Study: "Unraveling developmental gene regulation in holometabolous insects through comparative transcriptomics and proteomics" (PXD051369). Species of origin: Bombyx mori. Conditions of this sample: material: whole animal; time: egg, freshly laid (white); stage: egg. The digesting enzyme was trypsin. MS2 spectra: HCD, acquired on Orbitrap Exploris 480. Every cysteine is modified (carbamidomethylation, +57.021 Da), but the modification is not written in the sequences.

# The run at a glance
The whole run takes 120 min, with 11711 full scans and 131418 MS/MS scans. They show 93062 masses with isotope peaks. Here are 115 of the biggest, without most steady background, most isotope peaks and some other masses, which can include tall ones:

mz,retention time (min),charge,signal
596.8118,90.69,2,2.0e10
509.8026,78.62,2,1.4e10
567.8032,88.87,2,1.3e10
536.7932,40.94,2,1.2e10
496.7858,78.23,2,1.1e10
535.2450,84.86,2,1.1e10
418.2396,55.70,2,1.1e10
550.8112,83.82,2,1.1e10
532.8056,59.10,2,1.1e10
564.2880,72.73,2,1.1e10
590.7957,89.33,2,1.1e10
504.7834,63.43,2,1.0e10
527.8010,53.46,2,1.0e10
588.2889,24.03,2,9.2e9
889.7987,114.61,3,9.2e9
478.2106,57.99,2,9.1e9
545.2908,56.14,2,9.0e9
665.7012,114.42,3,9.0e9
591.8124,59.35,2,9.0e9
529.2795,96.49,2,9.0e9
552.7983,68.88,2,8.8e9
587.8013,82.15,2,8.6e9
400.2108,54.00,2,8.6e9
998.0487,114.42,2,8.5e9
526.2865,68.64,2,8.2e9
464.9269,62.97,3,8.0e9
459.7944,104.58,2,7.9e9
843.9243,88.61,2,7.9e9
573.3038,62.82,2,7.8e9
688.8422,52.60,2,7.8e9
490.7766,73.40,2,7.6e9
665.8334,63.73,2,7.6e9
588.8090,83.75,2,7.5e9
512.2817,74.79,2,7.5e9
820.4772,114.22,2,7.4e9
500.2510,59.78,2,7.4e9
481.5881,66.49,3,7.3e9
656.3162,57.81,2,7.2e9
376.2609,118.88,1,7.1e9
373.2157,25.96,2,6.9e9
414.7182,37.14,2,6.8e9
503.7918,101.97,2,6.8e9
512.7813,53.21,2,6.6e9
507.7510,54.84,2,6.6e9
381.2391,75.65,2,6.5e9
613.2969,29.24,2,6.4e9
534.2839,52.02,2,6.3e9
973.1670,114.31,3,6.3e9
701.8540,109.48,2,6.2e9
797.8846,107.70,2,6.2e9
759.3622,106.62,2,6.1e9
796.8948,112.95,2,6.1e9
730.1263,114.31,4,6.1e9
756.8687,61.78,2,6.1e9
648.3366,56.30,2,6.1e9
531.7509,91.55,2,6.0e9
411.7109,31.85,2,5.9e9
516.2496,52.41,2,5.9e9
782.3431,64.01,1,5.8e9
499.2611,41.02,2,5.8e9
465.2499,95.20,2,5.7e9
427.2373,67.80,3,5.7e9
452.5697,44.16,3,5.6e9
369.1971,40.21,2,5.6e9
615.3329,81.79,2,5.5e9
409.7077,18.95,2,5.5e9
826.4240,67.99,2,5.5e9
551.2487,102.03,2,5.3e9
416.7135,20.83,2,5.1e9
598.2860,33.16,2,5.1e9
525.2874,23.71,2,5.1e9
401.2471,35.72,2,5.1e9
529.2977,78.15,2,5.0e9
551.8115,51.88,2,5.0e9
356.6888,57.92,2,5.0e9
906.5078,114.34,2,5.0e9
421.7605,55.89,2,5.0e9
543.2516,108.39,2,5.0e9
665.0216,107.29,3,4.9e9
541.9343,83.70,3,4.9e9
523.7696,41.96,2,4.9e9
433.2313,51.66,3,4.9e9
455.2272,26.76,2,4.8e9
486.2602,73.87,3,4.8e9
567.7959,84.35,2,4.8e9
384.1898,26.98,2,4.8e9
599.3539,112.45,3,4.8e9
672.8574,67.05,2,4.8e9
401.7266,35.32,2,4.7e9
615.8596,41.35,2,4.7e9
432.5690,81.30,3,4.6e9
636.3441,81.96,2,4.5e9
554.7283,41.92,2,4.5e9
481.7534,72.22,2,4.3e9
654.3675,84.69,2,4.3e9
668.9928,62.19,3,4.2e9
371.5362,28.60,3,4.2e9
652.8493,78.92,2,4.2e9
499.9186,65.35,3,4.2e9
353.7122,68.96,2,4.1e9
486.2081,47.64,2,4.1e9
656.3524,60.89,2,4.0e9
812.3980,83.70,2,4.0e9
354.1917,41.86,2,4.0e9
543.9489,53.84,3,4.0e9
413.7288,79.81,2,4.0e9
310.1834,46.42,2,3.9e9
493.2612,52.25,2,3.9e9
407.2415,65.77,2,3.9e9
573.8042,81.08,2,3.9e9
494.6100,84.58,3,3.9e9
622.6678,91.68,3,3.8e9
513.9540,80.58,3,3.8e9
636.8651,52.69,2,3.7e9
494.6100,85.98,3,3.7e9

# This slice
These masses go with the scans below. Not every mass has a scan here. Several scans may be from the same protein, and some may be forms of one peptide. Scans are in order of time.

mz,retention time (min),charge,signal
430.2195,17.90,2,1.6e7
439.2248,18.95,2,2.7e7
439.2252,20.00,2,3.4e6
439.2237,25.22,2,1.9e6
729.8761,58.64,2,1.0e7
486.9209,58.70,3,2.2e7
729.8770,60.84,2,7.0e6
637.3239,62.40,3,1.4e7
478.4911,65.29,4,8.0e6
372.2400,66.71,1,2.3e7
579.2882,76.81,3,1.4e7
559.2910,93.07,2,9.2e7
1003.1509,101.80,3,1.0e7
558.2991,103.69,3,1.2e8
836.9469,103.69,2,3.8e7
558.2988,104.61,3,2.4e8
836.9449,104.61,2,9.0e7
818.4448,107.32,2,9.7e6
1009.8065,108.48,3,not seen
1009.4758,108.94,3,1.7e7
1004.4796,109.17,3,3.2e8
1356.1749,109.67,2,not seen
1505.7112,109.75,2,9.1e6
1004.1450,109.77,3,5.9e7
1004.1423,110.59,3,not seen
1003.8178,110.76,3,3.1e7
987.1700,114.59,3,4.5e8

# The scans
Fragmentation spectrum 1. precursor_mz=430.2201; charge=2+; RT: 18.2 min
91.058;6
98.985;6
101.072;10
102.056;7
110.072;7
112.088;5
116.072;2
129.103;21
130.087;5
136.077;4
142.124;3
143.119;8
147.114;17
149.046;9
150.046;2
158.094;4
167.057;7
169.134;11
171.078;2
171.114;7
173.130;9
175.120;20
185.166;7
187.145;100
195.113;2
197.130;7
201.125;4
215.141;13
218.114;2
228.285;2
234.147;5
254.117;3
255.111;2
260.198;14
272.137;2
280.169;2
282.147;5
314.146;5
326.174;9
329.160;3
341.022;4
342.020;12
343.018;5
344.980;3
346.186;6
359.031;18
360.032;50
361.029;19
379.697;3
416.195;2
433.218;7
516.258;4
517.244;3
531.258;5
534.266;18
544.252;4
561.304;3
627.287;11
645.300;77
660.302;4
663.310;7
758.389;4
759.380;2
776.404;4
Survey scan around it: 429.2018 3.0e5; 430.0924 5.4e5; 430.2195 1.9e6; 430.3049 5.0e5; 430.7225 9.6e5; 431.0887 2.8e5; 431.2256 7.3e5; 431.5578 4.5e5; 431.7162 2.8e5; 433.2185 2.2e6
Best hit: TLE(-h2o)TSGNR
Posterior probability: 0.90
Protein: a variant or close relative of Low molecular mass lipoprotein 3 (LP3, Q00802)
Annotation: {"112.088": "imm. R-NH3", "158.094": "y1-NH3+", "175.120": "y1+", "187.145": "a2+", "197.130": "b2-H2O+", "215.141": "b2+", "272.137": "y2-NH3+", "314.146": "y6-H2O++", "326.174": "b3+", "329.160": "y3-NH3+", "346.186": "y3+", "379.697": "y7++", "416.195": "y4-NH3+", "433.218": "y4+", "516.258": "y5-H2O+", "517.244": "y5-NH3+", "534.266": "y5+", "627.287": "y6-H2O+", "645.300": "y6+", "758.389": "y7+"}

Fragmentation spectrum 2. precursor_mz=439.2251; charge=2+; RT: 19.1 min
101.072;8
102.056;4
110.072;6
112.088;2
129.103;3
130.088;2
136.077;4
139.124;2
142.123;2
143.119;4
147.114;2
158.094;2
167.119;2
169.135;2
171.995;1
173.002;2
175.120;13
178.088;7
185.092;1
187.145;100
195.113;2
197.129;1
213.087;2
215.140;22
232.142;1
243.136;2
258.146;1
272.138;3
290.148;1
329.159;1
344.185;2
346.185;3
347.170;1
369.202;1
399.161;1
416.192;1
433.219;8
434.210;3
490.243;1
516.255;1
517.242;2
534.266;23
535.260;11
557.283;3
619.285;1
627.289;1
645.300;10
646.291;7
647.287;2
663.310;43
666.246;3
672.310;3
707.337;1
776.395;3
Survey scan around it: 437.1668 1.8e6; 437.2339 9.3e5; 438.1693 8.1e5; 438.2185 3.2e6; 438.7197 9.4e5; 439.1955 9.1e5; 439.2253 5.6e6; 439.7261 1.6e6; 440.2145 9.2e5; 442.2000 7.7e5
Against scan 1, this peptide measures about 18.01 Da heavier. The peaks in common include that scan's b2+, y1+, y3+, y4+ and y5+. Moved by the same mass: that scan's b3+ to 344.185, y6+ to 663.310, y7+ to 776.395.
Best hit: TLETSGNR
Posterior probability: 0.95
Protein: a variant or close relative of Low molecular mass lipoprotein 3 (LP3, Q00802)
Annotation: {"102.056": "imm. E", "112.088": "imm. R-NH3", "158.094": "y1-NH3+", "175.120": "y1+", "187.145": "a2+", "197.129": "b2-H2O+", "215.140": "b2+", "243.136": "int(LE)", "272.138": "y2-NH3+", "329.159": "y3-NH3+", "344.185": "b3+", "346.185": "y3+", "416.192": "y4-NH3+", "433.219": "y4+", "516.255": "y5-H2O+", "517.242": "y5-NH3+", "534.266": "y5+", "645.300": "y6-H2O+", "663.310": "y6+", "776.395": "y7+"}

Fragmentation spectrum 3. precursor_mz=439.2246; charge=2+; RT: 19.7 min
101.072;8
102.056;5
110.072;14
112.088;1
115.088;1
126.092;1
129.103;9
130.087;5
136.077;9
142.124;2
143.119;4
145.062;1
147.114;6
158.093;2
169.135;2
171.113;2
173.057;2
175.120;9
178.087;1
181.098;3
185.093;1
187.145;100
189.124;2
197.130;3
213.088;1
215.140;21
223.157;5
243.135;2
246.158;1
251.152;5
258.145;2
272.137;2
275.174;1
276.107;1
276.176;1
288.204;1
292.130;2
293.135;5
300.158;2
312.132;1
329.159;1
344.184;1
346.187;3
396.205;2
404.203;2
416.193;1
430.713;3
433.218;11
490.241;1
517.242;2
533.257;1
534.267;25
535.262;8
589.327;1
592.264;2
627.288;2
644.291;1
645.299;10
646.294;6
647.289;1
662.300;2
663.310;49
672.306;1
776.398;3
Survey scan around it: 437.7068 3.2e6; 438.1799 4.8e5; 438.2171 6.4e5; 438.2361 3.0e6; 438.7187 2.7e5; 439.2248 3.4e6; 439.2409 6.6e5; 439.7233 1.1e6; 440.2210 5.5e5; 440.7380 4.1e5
The same precursor as scan 2. Shared peaks include that scan's b2+, b3+, y1+, y3+, y4+, y5+, y6+ and y7+.
Best hit: TLETSGNR
Posterior probability: 0.95
Protein: a variant or close relative of Low molecular mass lipoprotein 3 (LP3, Q00802)
Annotation: {"102.056": "imm. E", "112.088": "imm. R-NH3", "145.062": "int(SG)", "158.093": "y1-NH3+", "175.120": "y1+", "187.145": "a2+", "197.130": "b2-H2O+", "215.140": "b2+", "243.135": "int(LE)", "272.137": "y2-NH3+", "329.159": "y3-NH3+", "344.184": "b3+", "346.187": "y3+", "416.193": "y4-NH3+", "430.713": "precursor-NH3++", "433.218": "y4+", "517.242": "y5-NH3+", "534.267": "y5+", "645.299": "y6-H2O+", "663.310": "y6+", "776.398": "y7+"}

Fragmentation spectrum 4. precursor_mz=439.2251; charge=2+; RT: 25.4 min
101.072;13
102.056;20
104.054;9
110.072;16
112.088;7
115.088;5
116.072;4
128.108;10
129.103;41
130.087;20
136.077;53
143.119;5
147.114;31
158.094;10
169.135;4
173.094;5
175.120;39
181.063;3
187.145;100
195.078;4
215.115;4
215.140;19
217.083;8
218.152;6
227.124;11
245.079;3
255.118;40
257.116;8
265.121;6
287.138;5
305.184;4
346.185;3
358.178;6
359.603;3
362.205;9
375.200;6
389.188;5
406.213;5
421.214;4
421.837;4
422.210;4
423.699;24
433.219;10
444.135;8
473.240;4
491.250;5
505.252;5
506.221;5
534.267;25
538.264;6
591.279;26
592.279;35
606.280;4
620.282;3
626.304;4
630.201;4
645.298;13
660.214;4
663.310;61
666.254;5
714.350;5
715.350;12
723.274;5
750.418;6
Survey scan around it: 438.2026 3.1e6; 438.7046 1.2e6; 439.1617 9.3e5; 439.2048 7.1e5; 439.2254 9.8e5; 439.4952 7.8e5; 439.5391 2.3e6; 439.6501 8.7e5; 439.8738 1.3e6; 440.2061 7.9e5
Same precursor as scan 2, but 6 min later. Recurring here: scan 2's b2+, y1+, y3+, y4+, y5+ and y6+.
Best hit: TLETSGNR
Posterior probability: 0.85
Protein: a variant or close relative of Low molecular mass lipoprotein 3 (LP3, Q00802)
Annotation: {"102.056": "imm. E", "112.088": "imm. R-NH3", "158.094": "y1-NH3+", "175.120": "y1+", "187.145": "a2+", "215.140": "b2+", "346.185": "y3+", "433.219": "y4+", "534.267": "y5+", "645.298": "y6-H2O+", "663.310": "y6+"}

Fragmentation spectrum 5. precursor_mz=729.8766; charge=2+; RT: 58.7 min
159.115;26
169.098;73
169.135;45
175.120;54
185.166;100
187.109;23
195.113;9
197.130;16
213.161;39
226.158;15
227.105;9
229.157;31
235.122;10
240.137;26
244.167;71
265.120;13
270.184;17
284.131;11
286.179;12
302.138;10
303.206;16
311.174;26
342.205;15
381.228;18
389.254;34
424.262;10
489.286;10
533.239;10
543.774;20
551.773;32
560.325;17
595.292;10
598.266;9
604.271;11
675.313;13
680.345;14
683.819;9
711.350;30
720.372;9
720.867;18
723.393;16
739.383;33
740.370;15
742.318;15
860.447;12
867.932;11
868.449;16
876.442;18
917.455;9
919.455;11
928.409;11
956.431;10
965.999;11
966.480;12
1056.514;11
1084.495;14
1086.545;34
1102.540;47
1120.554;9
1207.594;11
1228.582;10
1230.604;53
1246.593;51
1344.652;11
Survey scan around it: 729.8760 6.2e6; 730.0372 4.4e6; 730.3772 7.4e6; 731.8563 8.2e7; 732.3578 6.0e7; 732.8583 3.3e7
Best hit: VIGSPEH(ox)YAWGVK
Posterior probability: 0.35
Runners-up: VIGSP(ox)EHYAWGVK [0.20]
Protein: a variant or close relative of Low molecular mass lipoprotein 3 (LP3, Q00802), if the peptide is right
Annotation for the first candidate: {"185.166": "a2+", "213.161": "b2+", "229.157": "y2-NH3+", "270.184": "b3+", "286.179": "y3-NH3+", "303.206": "y3+", "489.286": "y4+", "551.773": "y9++", "560.325": "y5+", "595.292": "y10++", "680.345": "y12++", "720.867": "precursor-H2O++", "723.393": "y6+", "876.442": "y7+", "1102.540": "y9+", "1228.582": "y11-H2O+", "1246.593": "y11+"}

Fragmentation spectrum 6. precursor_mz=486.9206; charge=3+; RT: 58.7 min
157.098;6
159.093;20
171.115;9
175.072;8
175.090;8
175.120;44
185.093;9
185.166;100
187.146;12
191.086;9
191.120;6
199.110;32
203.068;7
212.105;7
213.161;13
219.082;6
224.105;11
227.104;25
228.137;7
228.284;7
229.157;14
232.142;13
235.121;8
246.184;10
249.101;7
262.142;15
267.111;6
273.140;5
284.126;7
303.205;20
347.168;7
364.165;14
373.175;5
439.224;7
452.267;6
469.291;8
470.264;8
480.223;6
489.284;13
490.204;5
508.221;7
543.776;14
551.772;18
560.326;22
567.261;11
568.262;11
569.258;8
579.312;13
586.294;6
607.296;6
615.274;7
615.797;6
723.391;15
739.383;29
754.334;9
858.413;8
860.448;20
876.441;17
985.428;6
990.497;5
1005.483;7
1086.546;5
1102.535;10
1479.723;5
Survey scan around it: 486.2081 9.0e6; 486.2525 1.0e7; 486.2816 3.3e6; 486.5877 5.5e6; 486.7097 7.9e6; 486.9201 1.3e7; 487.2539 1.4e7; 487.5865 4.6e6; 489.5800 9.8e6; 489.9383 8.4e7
Best hit: VIGSPEH(ox)YAWGVK
Posterior probability: 0.65
Protein: a variant or close relative of Low molecular mass lipoprotein 3 (LP3, Q00802), if the peptide is right
Annotation: {"159.093": "imm. W", "185.166": "a2+", "213.161": "b2+", "229.157": "y2-NH3+", "246.184": "y2+", "303.205": "y3+", "489.284": "y4+", "551.772": "y9++", "560.326": "y5+", "586.294": "y10-H2O++", "607.296": "b11++", "615.274": "y11-NH3++", "723.391": "y6+", "876.441": "y7+", "1005.483": "y8+", "1102.535": "y9+"}

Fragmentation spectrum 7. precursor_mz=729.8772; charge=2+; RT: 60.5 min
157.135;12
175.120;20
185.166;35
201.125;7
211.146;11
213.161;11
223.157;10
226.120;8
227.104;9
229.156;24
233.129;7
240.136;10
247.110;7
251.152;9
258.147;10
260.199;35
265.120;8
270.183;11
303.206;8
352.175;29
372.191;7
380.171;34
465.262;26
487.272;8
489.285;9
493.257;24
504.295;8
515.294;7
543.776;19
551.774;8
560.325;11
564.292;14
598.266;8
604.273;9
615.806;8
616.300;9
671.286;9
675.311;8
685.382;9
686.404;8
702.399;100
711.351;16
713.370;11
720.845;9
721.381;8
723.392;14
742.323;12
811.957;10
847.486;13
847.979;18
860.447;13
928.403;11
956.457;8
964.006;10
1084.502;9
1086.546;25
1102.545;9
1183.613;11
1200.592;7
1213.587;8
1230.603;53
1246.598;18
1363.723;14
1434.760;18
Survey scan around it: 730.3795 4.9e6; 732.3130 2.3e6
Best hit: VIGSP(ox)EHYAWGVK
Posterior probability: 0.35
Protein: a variant or close relative of Low molecular mass lipoprotein 3 (LP3, Q00802), if the peptide is right
Annotation: {"185.166": "a2+", "213.161": "b2+", "229.156": "y2-NH3+", "270.183": "b3+", "303.206": "y3+", "489.285": "y4+", "551.774": "y9++", "560.325": "y5+", "723.392": "y6+", "860.447": "y7+", "1102.545": "y9+", "1213.587": "b11+", "1246.598": "y11+"}

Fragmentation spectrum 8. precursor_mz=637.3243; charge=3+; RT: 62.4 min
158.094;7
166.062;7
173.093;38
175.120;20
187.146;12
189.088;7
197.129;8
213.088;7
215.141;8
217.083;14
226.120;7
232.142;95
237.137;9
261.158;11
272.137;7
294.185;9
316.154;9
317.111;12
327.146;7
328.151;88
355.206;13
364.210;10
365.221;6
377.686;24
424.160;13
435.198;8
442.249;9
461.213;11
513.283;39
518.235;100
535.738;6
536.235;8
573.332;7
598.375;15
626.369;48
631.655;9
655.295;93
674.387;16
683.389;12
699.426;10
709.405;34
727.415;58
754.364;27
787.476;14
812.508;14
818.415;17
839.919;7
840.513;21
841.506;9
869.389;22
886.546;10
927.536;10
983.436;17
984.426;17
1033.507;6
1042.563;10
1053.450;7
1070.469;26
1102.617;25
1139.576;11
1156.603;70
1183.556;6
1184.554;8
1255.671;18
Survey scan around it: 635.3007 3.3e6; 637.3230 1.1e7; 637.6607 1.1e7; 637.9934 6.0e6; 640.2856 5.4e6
Best hit: RDGLALTLSNDVHGNDGR
Posterior probability: 0.99
Protein: a variant or close relative of Low molecular mass lipoprotein 3 (LP3, Q00802)
Annotation: {"158.094": "y1-NH3+", "175.120": "y1+", "187.146": "int(LT-CO)", "197.129": "int(LT-H2O)", "215.141": "int(LT)", "232.142": "y2+", "237.137": "int(VH)", "272.137": "b2+", "317.111": "int(SND)", "328.151": "y6++", "355.206": "b7-H2O++", "364.210": "b7++", "377.686": "y7++", "424.160": "int(HGND)", "435.198": "y8++", "442.249": "b4+", "461.213": "y4+", "513.283": "b5+", "518.235": "y5+", "535.738": "y10++", "536.235": "y10++ isotope", "598.375": "a6+", "626.369": "b6+", "631.655": "precursor-NH3+++", "655.295": "y6+", "709.405": "b7-H2O+", "727.415": "b7+", "754.364": "y7+", "839.919": "b16++", "869.389": "y8+", "927.536": "b9+", "983.436": "y9+", "1053.450": "y10-NH3+", "1070.469": "y10+", "1139.576": "b11-NH3+", "1156.603": "b11+", "1183.556": "y11+", "1184.554": "y11+ isotope", "1255.671": "b12+"}

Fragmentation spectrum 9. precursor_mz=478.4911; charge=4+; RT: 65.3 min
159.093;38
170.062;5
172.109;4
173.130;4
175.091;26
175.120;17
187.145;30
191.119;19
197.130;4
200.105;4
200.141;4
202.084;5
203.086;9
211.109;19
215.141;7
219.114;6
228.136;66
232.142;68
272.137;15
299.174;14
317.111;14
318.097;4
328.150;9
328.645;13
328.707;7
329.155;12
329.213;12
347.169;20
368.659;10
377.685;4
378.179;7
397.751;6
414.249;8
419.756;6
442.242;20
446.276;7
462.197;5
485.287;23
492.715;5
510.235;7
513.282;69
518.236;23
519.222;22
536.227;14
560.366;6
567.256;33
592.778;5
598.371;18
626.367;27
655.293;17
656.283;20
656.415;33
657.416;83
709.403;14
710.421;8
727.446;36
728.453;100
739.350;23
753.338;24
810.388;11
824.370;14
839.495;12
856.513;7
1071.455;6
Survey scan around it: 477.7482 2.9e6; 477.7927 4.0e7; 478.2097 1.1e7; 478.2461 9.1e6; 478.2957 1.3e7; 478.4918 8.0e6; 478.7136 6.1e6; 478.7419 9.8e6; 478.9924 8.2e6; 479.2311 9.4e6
Relative to scan 8, this peptide measures about 0.98 Da heavier. Recurring here: that scan's b2+, b4+, b5+, b6+, y1+ and y2+. Moved by the same mass, divided by the ion's charge: scan 8's y4+ to 462.197, y5+ to 519.222, y6+ to 656.283, y6++ to 328.645, y7++ to 378.179.
Best hit: RDGLALTLSNDVHGN(deam)DGR
Posterior probability: 0.85
Runners-up: RDGLALTLSN(deam)DVHGNDGR [0.10]
Protein: a variant or close relative of Low molecular mass lipoprotein 3 (LP3, Q00802)
Annotation for the first candidate: {"175.120": "y1+", "232.142": "y2+", "272.137": "b2+", "317.111": "int(SND)", "328.645": "y6++", "329.155": "b3+", "347.169": "y3+", "378.179": "y7++", "414.249": "a4+", "442.242": "b4+", "462.197": "y4+", "485.287": "a5+", "492.715": "y9++", "513.282": "b5+", "519.222": "y5+", "536.227": "y10++", "592.778": "y11++", "598.371": "a6+", "626.367": "b6+", "656.283": "y6+", "709.403": "b7-H2O+", "1071.455": "y10+"}

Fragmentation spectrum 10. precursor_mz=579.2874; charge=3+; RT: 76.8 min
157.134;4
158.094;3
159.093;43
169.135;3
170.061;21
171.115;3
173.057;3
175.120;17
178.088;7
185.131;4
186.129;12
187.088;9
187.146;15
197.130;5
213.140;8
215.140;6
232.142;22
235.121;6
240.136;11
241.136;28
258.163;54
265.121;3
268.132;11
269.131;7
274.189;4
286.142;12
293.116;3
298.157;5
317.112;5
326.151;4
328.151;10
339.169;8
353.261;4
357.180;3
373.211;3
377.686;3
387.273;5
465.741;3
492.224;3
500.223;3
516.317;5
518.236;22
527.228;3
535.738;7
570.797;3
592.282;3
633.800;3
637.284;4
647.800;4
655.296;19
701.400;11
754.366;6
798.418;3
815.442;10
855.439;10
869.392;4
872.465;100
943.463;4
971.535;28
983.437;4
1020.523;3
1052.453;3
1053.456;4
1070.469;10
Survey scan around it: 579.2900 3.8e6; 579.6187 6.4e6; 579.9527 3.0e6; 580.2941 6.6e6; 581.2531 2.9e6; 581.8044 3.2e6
Compared with scan 8, this peptide measures about 174.11 Da lighter. Shared peaks include that scan's y6+, y6++, y7+, y7++, y8+, y9+, y10+ and y10++.
Best hit: DGLALT(-h2o)LSNDVHGNDGR
Posterior probability: 0.90
Protein: a variant or close relative of Low molecular mass lipoprotein 3 (LP3, Q00802)
Annotation: {"158.094": "y1-NH3+", "173.057": "b2+", "175.120": "y1+", "232.142": "y2+", "268.132": "b3-H2O+", "286.142": "b3+", "317.112": "int(SND)", "328.151": "y6++", "339.169": "b4-H2O+", "357.180": "b4+", "377.686": "y7++", "492.224": "y9++", "500.223": "y5-H2O+", "518.236": "y5+", "527.228": "y10-NH3++", "535.738": "y10++", "592.282": "y11++", "633.800": "y12++", "637.284": "y6-H2O+", "655.296": "y6+", "754.366": "y7+", "869.392": "y8+", "983.437": "y9+", "1052.453": "y10-H2O+", "1053.456": "y10-H2O+ isotope", "1070.469": "y10+"}

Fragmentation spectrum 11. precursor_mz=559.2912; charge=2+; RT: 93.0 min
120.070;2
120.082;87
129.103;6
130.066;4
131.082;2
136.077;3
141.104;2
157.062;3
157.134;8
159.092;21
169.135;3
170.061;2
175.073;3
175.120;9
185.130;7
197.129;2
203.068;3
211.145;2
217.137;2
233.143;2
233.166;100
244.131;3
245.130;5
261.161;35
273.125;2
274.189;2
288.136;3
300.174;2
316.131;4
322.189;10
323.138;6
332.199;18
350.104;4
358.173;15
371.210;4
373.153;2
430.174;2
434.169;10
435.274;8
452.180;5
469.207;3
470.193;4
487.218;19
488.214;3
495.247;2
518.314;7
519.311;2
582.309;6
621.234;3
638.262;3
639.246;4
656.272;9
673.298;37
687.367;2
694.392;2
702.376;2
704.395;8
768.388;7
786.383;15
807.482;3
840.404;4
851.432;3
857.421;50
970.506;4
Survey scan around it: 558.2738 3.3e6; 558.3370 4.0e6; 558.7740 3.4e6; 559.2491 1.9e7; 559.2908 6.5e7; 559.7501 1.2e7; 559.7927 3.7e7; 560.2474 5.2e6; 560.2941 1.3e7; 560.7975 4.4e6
Best hit: FIALWENN(-nh3)K
Posterior probability: 0.75
Protein: a variant or close relative of Low molecular mass lipoprotein 3 (LP3, Q00802), if the peptide is right
Annotation: {"120.082": "imm. F", "129.103": "y1-H2O+", "157.134": "int(IA-CO)", "159.092": "imm. W", "185.130": "int(IA)", "233.166": "a2+", "244.131": "y2+", "261.161": "b2+", "288.136": "int(WE-CO)", "300.174": "int(LW)", "316.131": "int(WE)", "332.199": "b3+", "358.173": "y3+", "371.210": "int(ALW)", "430.174": "int(WEN)", "469.207": "y4-H2O+", "470.193": "y4-NH3+", "487.218": "y4+", "656.272": "y5-NH3+", "673.298": "y5+", "786.383": "y6+", "857.421": "y7+", "970.506": "y8+"}

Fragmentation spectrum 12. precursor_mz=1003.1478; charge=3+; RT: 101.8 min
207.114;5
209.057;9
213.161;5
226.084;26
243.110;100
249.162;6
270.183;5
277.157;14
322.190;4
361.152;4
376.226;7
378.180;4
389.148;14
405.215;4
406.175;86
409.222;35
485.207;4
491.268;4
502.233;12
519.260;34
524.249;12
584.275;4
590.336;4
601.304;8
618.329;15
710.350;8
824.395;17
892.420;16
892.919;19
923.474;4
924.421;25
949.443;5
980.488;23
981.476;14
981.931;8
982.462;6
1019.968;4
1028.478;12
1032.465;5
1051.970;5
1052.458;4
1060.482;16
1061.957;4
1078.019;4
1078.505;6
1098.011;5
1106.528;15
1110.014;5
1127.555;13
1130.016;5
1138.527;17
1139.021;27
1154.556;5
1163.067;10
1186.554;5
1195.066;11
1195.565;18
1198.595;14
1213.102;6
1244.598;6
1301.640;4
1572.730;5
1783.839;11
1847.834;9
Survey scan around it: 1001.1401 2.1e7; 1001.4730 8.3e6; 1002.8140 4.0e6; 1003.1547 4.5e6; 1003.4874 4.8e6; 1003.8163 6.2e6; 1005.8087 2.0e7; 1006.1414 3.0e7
Best hit: NQYLVLGVGTN(-nh3)PNGDHM(ox)AFGVNSVDSFR
Posterior probability: 0.35
Runners-up: NQYLVLGVGTNPN(-nh3)GDHM(ox)AFGVNSVDSFR [0.30]
Protein: a variant or close relative of Low molecular mass lipoprotein 3 (LP3, Q00802), if the peptide is right
Annotation for the first candidate: {"213.161": "int(LV)", "226.084": "b2-NH3+", "243.110": "b2+", "249.162": "int(YL-CO)", "270.183": "int(VLG)", "277.157": "int(YL)", "322.190": "y2+", "376.226": "int(YLV)", "378.180": "a3+", "389.148": "b3-NH3+", "405.215": "int(QYL)", "406.175": "b3+", "409.222": "y3+", "491.268": "a4+", "502.233": "b4-NH3+", "519.260": "b4+", "524.249": "y4+", "590.336": "a5+", "601.304": "b5-NH3+", "618.329": "b5+", "710.350": "y6+", "824.395": "y7+", "924.421": "y17-H2O++", "980.488": "y9+", "981.931": "y18++", "1032.465": "y19++", "1051.970": "y20-H2O++", "1052.458": "y20-NH3++", "1127.555": "y10+", "1130.016": "y22-H2O++", "1139.021": "y22++", "1186.554": "y23-H2O++", "1195.565": "y23++", "1198.595": "y11+", "1301.640": "y25++", "1847.834": "y17-H2O+"}

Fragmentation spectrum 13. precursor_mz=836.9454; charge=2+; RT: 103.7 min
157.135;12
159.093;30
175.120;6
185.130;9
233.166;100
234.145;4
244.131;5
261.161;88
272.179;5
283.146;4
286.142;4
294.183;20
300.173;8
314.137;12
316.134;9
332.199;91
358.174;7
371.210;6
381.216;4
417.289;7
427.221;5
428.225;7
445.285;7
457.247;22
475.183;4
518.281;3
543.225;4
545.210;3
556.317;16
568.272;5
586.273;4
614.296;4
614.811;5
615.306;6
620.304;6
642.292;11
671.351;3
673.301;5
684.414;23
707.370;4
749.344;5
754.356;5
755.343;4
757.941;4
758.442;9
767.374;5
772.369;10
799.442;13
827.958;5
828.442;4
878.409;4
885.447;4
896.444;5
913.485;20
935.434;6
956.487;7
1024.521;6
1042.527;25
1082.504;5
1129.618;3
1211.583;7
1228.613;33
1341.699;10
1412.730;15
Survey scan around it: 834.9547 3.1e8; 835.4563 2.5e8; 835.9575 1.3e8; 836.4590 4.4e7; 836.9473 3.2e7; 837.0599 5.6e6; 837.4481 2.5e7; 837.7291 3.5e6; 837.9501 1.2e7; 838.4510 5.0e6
Best hit: FIALWENN(deam)KVYFK
Posterior probability: 0.98
Protein: a variant or close relative of Low molecular mass lipoprotein 3 (LP3, Q00802)
Annotation: {"157.135": "int(IA-CO)", "159.093": "imm. W", "185.130": "int(IA)", "233.166": "a2+", "244.131": "int(N(deam)K)", "261.161": "b2+", "272.179": "int(LW-CO)", "294.183": "y2+", "300.173": "int(LW)", "316.134": "int(WE)", "332.199": "b3+", "358.174": "int(NN(deam)K)", "371.210": "int(ALW)", "417.289": "a4+", "445.285": "b4+", "457.247": "y3+", "556.317": "y4+", "614.811": "y9++", "671.351": "y10++", "684.414": "y5+", "799.442": "y6+", "828.442": "precursor-NH3++", "913.485": "y7+", "1024.521": "y8-H2O+", "1042.527": "y8+", "1211.583": "y9-NH3+", "1228.613": "y9+", "1341.699": "y10+", "1412.730": "y11+"}

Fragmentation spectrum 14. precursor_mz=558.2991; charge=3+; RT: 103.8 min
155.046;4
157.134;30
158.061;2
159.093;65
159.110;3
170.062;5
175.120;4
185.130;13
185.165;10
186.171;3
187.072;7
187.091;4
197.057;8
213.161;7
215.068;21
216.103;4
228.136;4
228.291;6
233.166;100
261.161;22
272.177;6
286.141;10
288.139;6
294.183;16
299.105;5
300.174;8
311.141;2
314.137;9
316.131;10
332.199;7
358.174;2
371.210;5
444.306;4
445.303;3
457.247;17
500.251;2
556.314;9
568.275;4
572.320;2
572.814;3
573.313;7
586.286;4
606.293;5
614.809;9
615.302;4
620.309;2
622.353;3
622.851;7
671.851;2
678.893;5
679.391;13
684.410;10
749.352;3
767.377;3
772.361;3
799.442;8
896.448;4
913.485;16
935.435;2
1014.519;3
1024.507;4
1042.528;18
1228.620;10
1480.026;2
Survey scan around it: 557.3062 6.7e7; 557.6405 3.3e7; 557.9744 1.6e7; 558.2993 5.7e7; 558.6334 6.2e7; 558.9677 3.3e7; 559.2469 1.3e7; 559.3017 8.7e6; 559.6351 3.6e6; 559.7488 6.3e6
The same neutral mass as scan 13, in a different charge state and at about the same time. Recurring here: that scan's y3+, y4+, y5+, y6+, y7+, y8+, y9+ and y9++.
Best hit: FIALWENN(deam)KVYFK
Posterior probability: 0.95
Protein: a variant or close relative of Low molecular mass lipoprotein 3 (LP3, Q00802)
Annotation: {"157.134": "int(IA-CO)", "159.093": "imm. W", "185.130": "int(IA)", "233.166": "a2+", "261.161": "b2+", "272.177": "int(LW-CO)", "294.183": "y2+", "300.174": "int(LW)", "311.141": "int(YF)", "316.131": "int(WE)", "332.199": "b3+", "358.174": "int(NN(deam)K)", "371.210": "int(ALW)", "457.247": "y3+", "500.251": "int(ALWE)", "556.314": "y4+", "606.293": "y9-NH3++", "614.809": "y9++", "684.410": "y5+", "799.442": "y6+", "896.448": "y7-NH3+", "913.485": "y7+", "1024.507": "y8-H2O+", "1042.528": "y8+", "1228.620": "y9+"}

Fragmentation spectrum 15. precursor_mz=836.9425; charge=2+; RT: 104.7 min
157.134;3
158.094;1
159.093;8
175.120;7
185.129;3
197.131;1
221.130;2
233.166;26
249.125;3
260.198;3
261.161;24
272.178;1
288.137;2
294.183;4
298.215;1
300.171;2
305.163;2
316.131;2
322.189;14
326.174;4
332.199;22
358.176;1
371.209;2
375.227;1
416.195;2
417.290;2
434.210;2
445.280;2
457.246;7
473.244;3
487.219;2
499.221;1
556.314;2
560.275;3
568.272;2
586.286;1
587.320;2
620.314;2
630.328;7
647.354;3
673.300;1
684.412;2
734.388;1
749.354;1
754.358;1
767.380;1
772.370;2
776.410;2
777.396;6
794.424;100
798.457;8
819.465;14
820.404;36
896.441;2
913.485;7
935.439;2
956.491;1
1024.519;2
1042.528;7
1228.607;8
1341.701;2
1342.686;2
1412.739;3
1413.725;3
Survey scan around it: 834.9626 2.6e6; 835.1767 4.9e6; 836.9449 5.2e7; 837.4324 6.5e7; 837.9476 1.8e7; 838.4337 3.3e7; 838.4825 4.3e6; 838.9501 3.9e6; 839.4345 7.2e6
Same neutral mass as scan 14, at another charge. A modification may sit on another residue here, which would move the fragments between the two sites. Recurring here: that scan's b3+, y2+, y3+, y4+, y5+, y7+, y8+ and y9+.
Best hit: FIALWEN(deam)NKVYFK
Posterior probability: 0.95
Protein: a variant or close relative of Low molecular mass lipoprotein 3 (LP3, Q00802)
Annotation: {"159.093": "imm. W", "233.166": "a2+", "261.161": "b2+", "294.183": "y2+", "298.215": "int(IAL)", "332.199": "b3+", "358.176": "int(N(deam)NK)", "371.209": "int(ALW)", "417.290": "a4+", "445.280": "b4+", "457.246": "y3+", "487.219": "int(EN(deam)NK)", "556.314": "y4+", "684.412": "y5+", "798.457": "y6+", "913.485": "y7+", "1024.519": "y8-H2O+", "1042.528": "y8+", "1228.607": "y9+", "1341.701": "y10+", "1412.739": "y11+"}

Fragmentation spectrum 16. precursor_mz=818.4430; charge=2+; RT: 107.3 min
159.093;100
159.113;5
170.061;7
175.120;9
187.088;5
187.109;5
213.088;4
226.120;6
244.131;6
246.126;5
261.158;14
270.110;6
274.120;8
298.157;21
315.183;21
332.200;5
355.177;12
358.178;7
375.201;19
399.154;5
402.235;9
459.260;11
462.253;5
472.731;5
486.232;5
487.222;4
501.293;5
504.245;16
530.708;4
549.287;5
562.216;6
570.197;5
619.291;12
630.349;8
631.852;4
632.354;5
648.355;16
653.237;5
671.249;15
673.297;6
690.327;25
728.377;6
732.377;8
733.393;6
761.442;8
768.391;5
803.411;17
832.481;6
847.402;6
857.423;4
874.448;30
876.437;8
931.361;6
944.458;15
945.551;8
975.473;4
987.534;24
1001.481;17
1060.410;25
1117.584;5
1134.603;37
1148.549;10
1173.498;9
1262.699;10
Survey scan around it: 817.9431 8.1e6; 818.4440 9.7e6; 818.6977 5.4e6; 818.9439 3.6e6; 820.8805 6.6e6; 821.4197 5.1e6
Best hit: VSWKFIALWENNK via the M+1 peak
Posterior probability: 0.99
Protein: a variant or close relative of Low molecular mass lipoprotein 3 (LP3, Q00802)
Annotation: {"159.093": "imm. W", "159.113": "a2+", "187.109": "b2+", "244.131": "y2-NH3+", "246.126": "int(SW-CO)", "261.158": "y2+", "274.120": "int(SW)", "315.183": "int(WK)", "332.200": "int(FIA)", "355.177": "b3-H2O+", "358.178": "y3-NH3+", "375.201": "y3+", "462.253": "int(WKF)", "486.232": "y4-H2O+", "487.222": "y4-NH3+", "504.245": "y4+", "549.287": "int(SWKF)", "630.349": "b5-H2O+", "631.852": "y10++", "632.354": "y10++ isotope", "648.355": "b5+", "673.297": "y5-NH3+", "690.327": "y5+", "761.442": "b6+", "803.411": "y6+", "832.481": "b7+", "857.423": "y7-NH3+", "874.448": "y7+", "987.534": "y8+", "1117.584": "y9-NH3+", "1134.603": "y9+", "1262.699": "y10+"}

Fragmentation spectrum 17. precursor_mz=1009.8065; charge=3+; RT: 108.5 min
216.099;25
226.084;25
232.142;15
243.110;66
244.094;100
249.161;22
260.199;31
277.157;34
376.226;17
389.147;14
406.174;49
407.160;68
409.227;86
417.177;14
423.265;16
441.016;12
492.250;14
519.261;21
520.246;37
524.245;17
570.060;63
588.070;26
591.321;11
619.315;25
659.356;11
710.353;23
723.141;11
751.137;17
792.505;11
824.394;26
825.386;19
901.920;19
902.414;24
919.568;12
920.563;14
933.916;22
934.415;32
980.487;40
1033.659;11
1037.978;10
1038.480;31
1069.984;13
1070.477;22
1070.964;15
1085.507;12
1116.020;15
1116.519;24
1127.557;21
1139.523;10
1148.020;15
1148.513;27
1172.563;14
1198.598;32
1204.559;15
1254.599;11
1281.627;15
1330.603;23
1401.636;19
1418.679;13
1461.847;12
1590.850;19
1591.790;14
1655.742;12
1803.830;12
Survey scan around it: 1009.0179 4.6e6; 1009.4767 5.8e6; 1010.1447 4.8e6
Best hit: NQYLTLGVNTN(deam)GHGGHM(ox)AYGVNSVDSFR via the M+2 peak
Posterior probability: 0.75
Runners-up: NQYLTLGVN(deam)TNGHGGHM(ox)AYGVNSVDSFR via the M+2 peak [0.10]
Protein: a variant or close relative of Low molecular mass lipoprotein 3 (LP3, Q00802)
Annotation for the first candidate: {"226.084": "b2-NH3+", "243.110": "b2+", "389.147": "b3-NH3+", "406.174": "b3+", "409.227": "y3+", "519.261": "b4+", "524.245": "y4+", "710.353": "y6+", "824.394": "y7+", "980.487": "y9+"}

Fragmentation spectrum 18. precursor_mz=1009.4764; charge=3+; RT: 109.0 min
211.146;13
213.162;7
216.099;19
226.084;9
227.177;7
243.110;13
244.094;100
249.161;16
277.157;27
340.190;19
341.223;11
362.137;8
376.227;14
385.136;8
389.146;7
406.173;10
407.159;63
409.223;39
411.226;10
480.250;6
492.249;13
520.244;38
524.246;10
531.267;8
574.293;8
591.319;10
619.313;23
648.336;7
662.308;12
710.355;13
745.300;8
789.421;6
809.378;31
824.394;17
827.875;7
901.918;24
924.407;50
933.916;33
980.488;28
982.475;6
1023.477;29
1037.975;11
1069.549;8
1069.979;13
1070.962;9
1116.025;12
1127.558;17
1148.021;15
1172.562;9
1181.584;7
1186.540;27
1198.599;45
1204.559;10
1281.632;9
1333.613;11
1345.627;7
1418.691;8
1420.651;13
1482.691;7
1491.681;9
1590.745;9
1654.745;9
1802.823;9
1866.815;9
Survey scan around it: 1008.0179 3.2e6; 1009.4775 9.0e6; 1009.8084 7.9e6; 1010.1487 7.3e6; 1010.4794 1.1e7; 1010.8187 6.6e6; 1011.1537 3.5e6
Best hit: N(deam)QYLTLGVNTNGHGGHM(ox)AYGVNSVDSFR via the M+1 peak
Posterior probability: 0.65
Runners-up: NQ(deam)YLTLGVNTNGHGGHM(ox)AYGVNSVDSFR via the M+1 peak [0.15]; NQYLTLGVNTN(deam)GHGGHM(ox)AYGVNSVDSFR via the M+1 peak [0.05]
Protein: a variant or close relative of Low molecular mass lipoprotein 3 (LP3, Q00802)
Annotation for the first candidate: {"216.099": "a2+", "226.084": "b2-H2O+", "244.094": "b2+", "389.146": "b3-H2O+", "407.159": "b3+", "409.223": "y3+", "492.249": "a4+", "520.244": "b4+", "524.246": "y4+", "710.355": "y6+", "824.394": "y7+", "980.488": "y9+", "1023.477": "b19++"}

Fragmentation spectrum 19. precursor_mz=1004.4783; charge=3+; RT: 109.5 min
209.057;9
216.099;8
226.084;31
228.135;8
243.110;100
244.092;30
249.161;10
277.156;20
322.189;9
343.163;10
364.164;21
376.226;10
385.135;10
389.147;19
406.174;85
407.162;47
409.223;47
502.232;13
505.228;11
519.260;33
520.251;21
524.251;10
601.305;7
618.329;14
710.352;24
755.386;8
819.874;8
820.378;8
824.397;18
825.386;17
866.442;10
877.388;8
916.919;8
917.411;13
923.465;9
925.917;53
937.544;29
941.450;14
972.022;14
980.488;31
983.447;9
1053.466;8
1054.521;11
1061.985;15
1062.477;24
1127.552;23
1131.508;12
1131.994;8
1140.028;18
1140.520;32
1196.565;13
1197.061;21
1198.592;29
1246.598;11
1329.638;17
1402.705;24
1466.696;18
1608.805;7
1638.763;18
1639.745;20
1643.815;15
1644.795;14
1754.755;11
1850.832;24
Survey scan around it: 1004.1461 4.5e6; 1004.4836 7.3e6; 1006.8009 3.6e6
Best hit: NQYLTLGVNTN(deam)GHGGHMAYGVNSVDSFR via the M+2 peak
Posterior probability: 0.70
Runners-up: NQYLTLGVN(deam)TNGHGGHMAYGVNSVDSFR via the M+2 peak [0.10]; NQYLTLGVNTNGHGGHMAYGVNSVDSFR via the M+3 peak [0.05]
Protein: a variant or close relative of Low molecular mass lipoprotein 3 (LP3, Q00802)
Annotation for the first candidate: {"226.084": "b2-NH3+", "243.110": "b2+", "322.189": "y2+", "389.147": "b3-NH3+", "406.174": "b3+", "409.223": "y3+", "502.232": "b4-NH3+", "519.260": "b4+", "524.251": "y4+", "710.352": "y6+", "824.397": "y7+", "923.465": "y8+", "980.488": "y9+"}

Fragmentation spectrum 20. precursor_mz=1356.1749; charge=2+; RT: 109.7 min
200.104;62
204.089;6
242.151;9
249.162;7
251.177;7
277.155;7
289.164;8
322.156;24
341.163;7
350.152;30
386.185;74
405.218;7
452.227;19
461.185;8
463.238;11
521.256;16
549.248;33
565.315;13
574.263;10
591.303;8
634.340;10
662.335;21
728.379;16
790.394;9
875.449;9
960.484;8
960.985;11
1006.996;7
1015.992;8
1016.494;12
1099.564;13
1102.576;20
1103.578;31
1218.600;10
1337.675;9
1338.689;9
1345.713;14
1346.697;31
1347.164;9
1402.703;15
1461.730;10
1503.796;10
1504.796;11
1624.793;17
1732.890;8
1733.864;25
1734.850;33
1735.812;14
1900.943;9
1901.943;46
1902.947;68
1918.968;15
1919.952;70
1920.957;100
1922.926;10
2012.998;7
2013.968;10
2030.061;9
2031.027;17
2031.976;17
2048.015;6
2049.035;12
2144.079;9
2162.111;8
Best hit: AQWYLQPAKYDKDN(deam)LFYIYNR via the M+1 peak
Posterior probability: 0.90
Protein: a variant or close relative of Low molecular mass lipoprotein 3 (LP3, Q00802)
Annotation: {"200.104": "b2+", "242.151": "int(LQ)", "249.162": "int(YL-CO)", "277.155": "int(YL)", "289.164": "y2+", "322.156": "int(WY-CO)", "350.152": "int(WY)", "386.185": "b3+", "405.218": "int(YLQ)", "452.227": "y3+", "463.238": "int(WYL)", "521.256": "a4+", "549.248": "b4+", "565.315": "y4+", "634.340": "a5+", "662.335": "b5+", "728.379": "y5+", "790.394": "b6+", "875.449": "y6+", "960.985": "y15++", "1016.494": "y16-NH3++", "1218.600": "y9+", "1346.697": "y10+", "1347.164": "precursor-NH3++", "1624.793": "y12+", "1734.850": "y13-H2O+", "1902.947": "y15-H2O+", "1920.957": "y15+", "2031.027": "y16-H2O+", "2049.035": "y16+", "2144.079": "y17-H2O+", "2162.111": "y17+"}

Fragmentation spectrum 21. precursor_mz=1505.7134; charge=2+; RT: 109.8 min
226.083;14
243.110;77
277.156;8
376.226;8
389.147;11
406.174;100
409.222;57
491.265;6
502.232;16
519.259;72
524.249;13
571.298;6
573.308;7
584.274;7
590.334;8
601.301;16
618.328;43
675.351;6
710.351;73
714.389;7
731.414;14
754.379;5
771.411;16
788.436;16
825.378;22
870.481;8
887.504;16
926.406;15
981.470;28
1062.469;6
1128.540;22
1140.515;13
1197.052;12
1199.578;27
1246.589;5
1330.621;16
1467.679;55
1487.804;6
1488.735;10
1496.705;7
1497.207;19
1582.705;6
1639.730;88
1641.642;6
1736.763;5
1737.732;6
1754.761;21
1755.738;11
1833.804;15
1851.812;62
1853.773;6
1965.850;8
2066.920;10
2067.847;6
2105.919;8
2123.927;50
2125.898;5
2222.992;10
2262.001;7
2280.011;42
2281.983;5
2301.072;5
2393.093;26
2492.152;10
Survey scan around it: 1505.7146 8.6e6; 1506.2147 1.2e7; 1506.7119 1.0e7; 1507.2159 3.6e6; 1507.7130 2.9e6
Best hit: NQYLTLGVNTNGHGGHMAYGVN(deam)SVDSFR via the M+1 peak
Posterior probability: 0.90
Protein: a variant or close relative of Low molecular mass lipoprotein 3 (LP3, Q00802)
Annotation: {"226.083": "b2-NH3+", "243.110": "b2+", "389.147": "b3-NH3+", "406.174": "b3+", "409.222": "y3+", "491.265": "a4+", "502.232": "b4-NH3+", "519.259": "b4+", "524.249": "y4+", "710.351": "y6+", "825.378": "y7+", "981.470": "y9+", "1496.705": "precursor-NH3++", "1497.207": "precursor-NH3++ isotope"}

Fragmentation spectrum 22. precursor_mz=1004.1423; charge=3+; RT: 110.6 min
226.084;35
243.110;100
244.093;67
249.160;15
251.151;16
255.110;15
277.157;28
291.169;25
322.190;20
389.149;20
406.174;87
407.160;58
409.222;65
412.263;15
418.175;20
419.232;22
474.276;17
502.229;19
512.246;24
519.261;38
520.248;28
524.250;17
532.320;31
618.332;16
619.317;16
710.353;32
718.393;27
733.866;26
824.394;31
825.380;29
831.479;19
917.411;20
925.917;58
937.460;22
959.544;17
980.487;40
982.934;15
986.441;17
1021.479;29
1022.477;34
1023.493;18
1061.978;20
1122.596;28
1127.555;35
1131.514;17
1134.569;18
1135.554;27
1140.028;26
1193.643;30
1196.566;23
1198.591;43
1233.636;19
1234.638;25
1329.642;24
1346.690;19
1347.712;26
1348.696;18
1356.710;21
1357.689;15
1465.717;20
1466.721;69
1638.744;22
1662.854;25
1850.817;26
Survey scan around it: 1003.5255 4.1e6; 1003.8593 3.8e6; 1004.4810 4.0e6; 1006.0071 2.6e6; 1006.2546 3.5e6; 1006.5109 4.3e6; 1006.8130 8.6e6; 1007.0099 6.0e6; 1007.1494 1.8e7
Best hit: NQYLTLGVNTN(deam)GHGGHMAYGVNSVDSFR via the M+1 peak
Posterior probability: 0.75
Runners-up: NQYLTLGVN(deam)TNGHGGHMAYGVNSVDSFR via the M+1 peak [0.10]
Protein: a variant or close relative of Low molecular mass lipoprotein 3 (LP3, Q00802)
Annotation for the first candidate: {"226.084": "b2-NH3+", "243.110": "b2+", "322.190": "y2+", "389.149": "b3-NH3+", "406.174": "b3+", "409.222": "y3+", "502.229": "b4-NH3+", "519.261": "b4+", "524.250": "y4+", "710.353": "y6+", "824.394": "y7+", "980.487": "y9+"}

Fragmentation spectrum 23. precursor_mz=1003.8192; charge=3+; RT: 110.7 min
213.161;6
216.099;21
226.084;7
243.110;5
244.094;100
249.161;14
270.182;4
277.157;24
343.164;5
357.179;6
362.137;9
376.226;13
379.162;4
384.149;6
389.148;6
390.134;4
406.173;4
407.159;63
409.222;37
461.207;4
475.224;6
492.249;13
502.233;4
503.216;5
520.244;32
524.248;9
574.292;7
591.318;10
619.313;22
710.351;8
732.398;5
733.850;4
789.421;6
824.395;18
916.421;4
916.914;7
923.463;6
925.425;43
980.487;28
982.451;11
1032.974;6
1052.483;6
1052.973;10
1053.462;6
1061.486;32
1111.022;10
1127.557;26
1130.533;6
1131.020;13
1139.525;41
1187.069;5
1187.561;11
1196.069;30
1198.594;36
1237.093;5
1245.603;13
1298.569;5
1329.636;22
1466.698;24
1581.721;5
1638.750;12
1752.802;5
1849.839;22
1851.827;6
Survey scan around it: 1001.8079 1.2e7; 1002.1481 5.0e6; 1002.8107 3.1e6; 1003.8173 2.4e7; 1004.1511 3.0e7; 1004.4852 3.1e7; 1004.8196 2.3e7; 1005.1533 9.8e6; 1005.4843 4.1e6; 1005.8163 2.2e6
Best hit: NQ(deam)YLVLGVGTNPNGDHMAFGVNSVDSFR
Posterior probability: 0.50
Runners-up: N(deam)QYLVLGVGTNPNGDHMAFGVNSVDSFR [0.40]
Protein: a variant or close relative of Low molecular mass lipoprotein 3 (LP3, Q00802)
Annotation for the first candidate: {"213.161": "int(LV)", "216.099": "a2+", "226.084": "b2-H2O+", "244.094": "b2+", "249.161": "int(YL-CO)", "270.182": "int(VLG)", "277.157": "int(YL)", "376.226": "int(YLV)", "379.162": "a3+", "389.148": "b3-H2O+", "390.134": "b3-NH3+", "407.159": "b3+", "409.222": "y3+", "492.249": "a4+", "502.233": "b4-H2O+", "503.216": "b4-NH3+", "520.244": "b4+", "524.248": "y4+", "591.318": "a5+", "619.313": "b5+", "710.351": "y6+", "732.398": "b6+", "733.850": "y13++", "789.421": "b7+", "824.395": "y7+", "916.421": "y17-H2O++", "916.914": "y17-NH3++", "923.463": "y8+", "925.425": "y17++", "980.487": "y9+", "982.451": "y18++", "1032.974": "y19++", "1052.483": "y20-H2O++", "1052.973": "y20-NH3++", "1061.486": "y20++", "1111.022": "y21++", "1127.557": "y10+", "1131.020": "y22-NH3++", "1139.525": "y22++", "1187.069": "y23-H2O++", "1187.561": "y23-NH3++", "1196.069": "y23++", "1198.594": "y11+", "1237.093": "y24-NH3++", "1245.603": "y24++", "1329.636": "y12+", "1466.698": "y13+", "1581.721": "y14+", "1638.750": "y15+", "1752.802": "y16+", "1849.839": "y17+"}

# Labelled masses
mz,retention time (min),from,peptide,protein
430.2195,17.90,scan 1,TLE(-h2o)TSGNR,a variant or close relative of LP3
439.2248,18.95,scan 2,TLETSGNR,a variant or close relative of LP3
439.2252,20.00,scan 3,TLETSGNR,a variant or close relative of LP3
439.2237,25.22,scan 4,TLETSGNR,a variant or close relative of LP3
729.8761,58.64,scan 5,VIGSPEH(ox)YAWGVK (only a guess),"a variant or close relative of LP3, if the peptide is right"
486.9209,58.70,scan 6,VIGSPEH(ox)YAWGVK (uncertain),"a variant or close relative of LP3, if the peptide is right"
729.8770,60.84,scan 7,VIGSP(ox)EHYAWGVK (only a guess),"a variant or close relative of LP3, if the peptide is right"
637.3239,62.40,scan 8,RDGLALTLSNDVHGNDGR,a variant or close relative of LP3
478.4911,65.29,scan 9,RDGLALTLSNDVHGN(deam)DGR (site uncertain),a variant or close relative of LP3
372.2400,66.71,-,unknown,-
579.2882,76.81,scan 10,DGLALT(-h2o)LSNDVHGNDGR,a variant or close relative of LP3
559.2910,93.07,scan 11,FIALWENN(-nh3)K (uncertain),"a variant or close relative of LP3, if the peptide is right"
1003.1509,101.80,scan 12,NQYLVLGVGTN(-nh3)PNGDHM(ox)AFGVNSVDSFR (only a guess),"a variant or close relative of LP3, if the peptide is right"
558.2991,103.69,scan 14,FIALWENN(deam)KVYFK,a variant or close relative of LP3
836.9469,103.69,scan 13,FIALWENN(deam)KVYFK,a variant or close relative of LP3
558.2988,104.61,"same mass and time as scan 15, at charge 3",FIALWEN(deam)NKVYFK,a variant or close relative of LP3
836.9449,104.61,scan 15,FIALWEN(deam)NKVYFK,a variant or close relative of LP3
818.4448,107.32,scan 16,VSWKFIALWENNK via the M+1 peak,a variant or close relative of LP3
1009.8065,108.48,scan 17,NQYLTLGVNTN(deam)GHGGHM(ox)AYGVNSVDSFR via the M+2 peak (uncertain),a variant or close relative of LP3
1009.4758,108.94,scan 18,N(deam)QYLTLGVNTNGHGGHM(ox)AYGVNSVDSFR via the M+1 peak (uncertain),a variant or close relative of LP3
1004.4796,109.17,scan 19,NQYLTLGVNTN(deam)GHGGHMAYGVNSVDSFR via the M+2 peak (uncertain),a variant or close relative of LP3
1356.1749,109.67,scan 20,AQWYLQPAKYDKDN(deam)LFYIYNR via the M+1 peak,a variant or close relative of LP3
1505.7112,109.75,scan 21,NQYLTLGVNTNGHGGHMAYGVN(deam)SVDSFR via the M+1 peak,a variant or close relative of LP3
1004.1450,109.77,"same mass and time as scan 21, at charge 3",NQYLTLGVNTNGHGGHMAYGVN(deam)SVDSFR via the M+1 peak,a variant or close relative of LP3
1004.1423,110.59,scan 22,NQYLTLGVNTN(deam)GHGGHMAYGVNSVDSFR via the M+1 peak (uncertain),a variant or close relative of LP3
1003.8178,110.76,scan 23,NQ(deam)YLVLGVGTNPNGDHMAFGVNSVDSFR (site uncertain),a variant or close relative of LP3
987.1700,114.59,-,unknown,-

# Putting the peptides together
- Scans 1, 2, 3, 4, 8, 9, 10, 13, 14, 15, 16, 17, 18, 19, 20, 21, 22 and 23: 8 peptides of Low molecular mass lipoprotein 3 (LP3, Q00802) or of its close relatives. Scans 5, 6, 7, 11 and 12 may belong here too.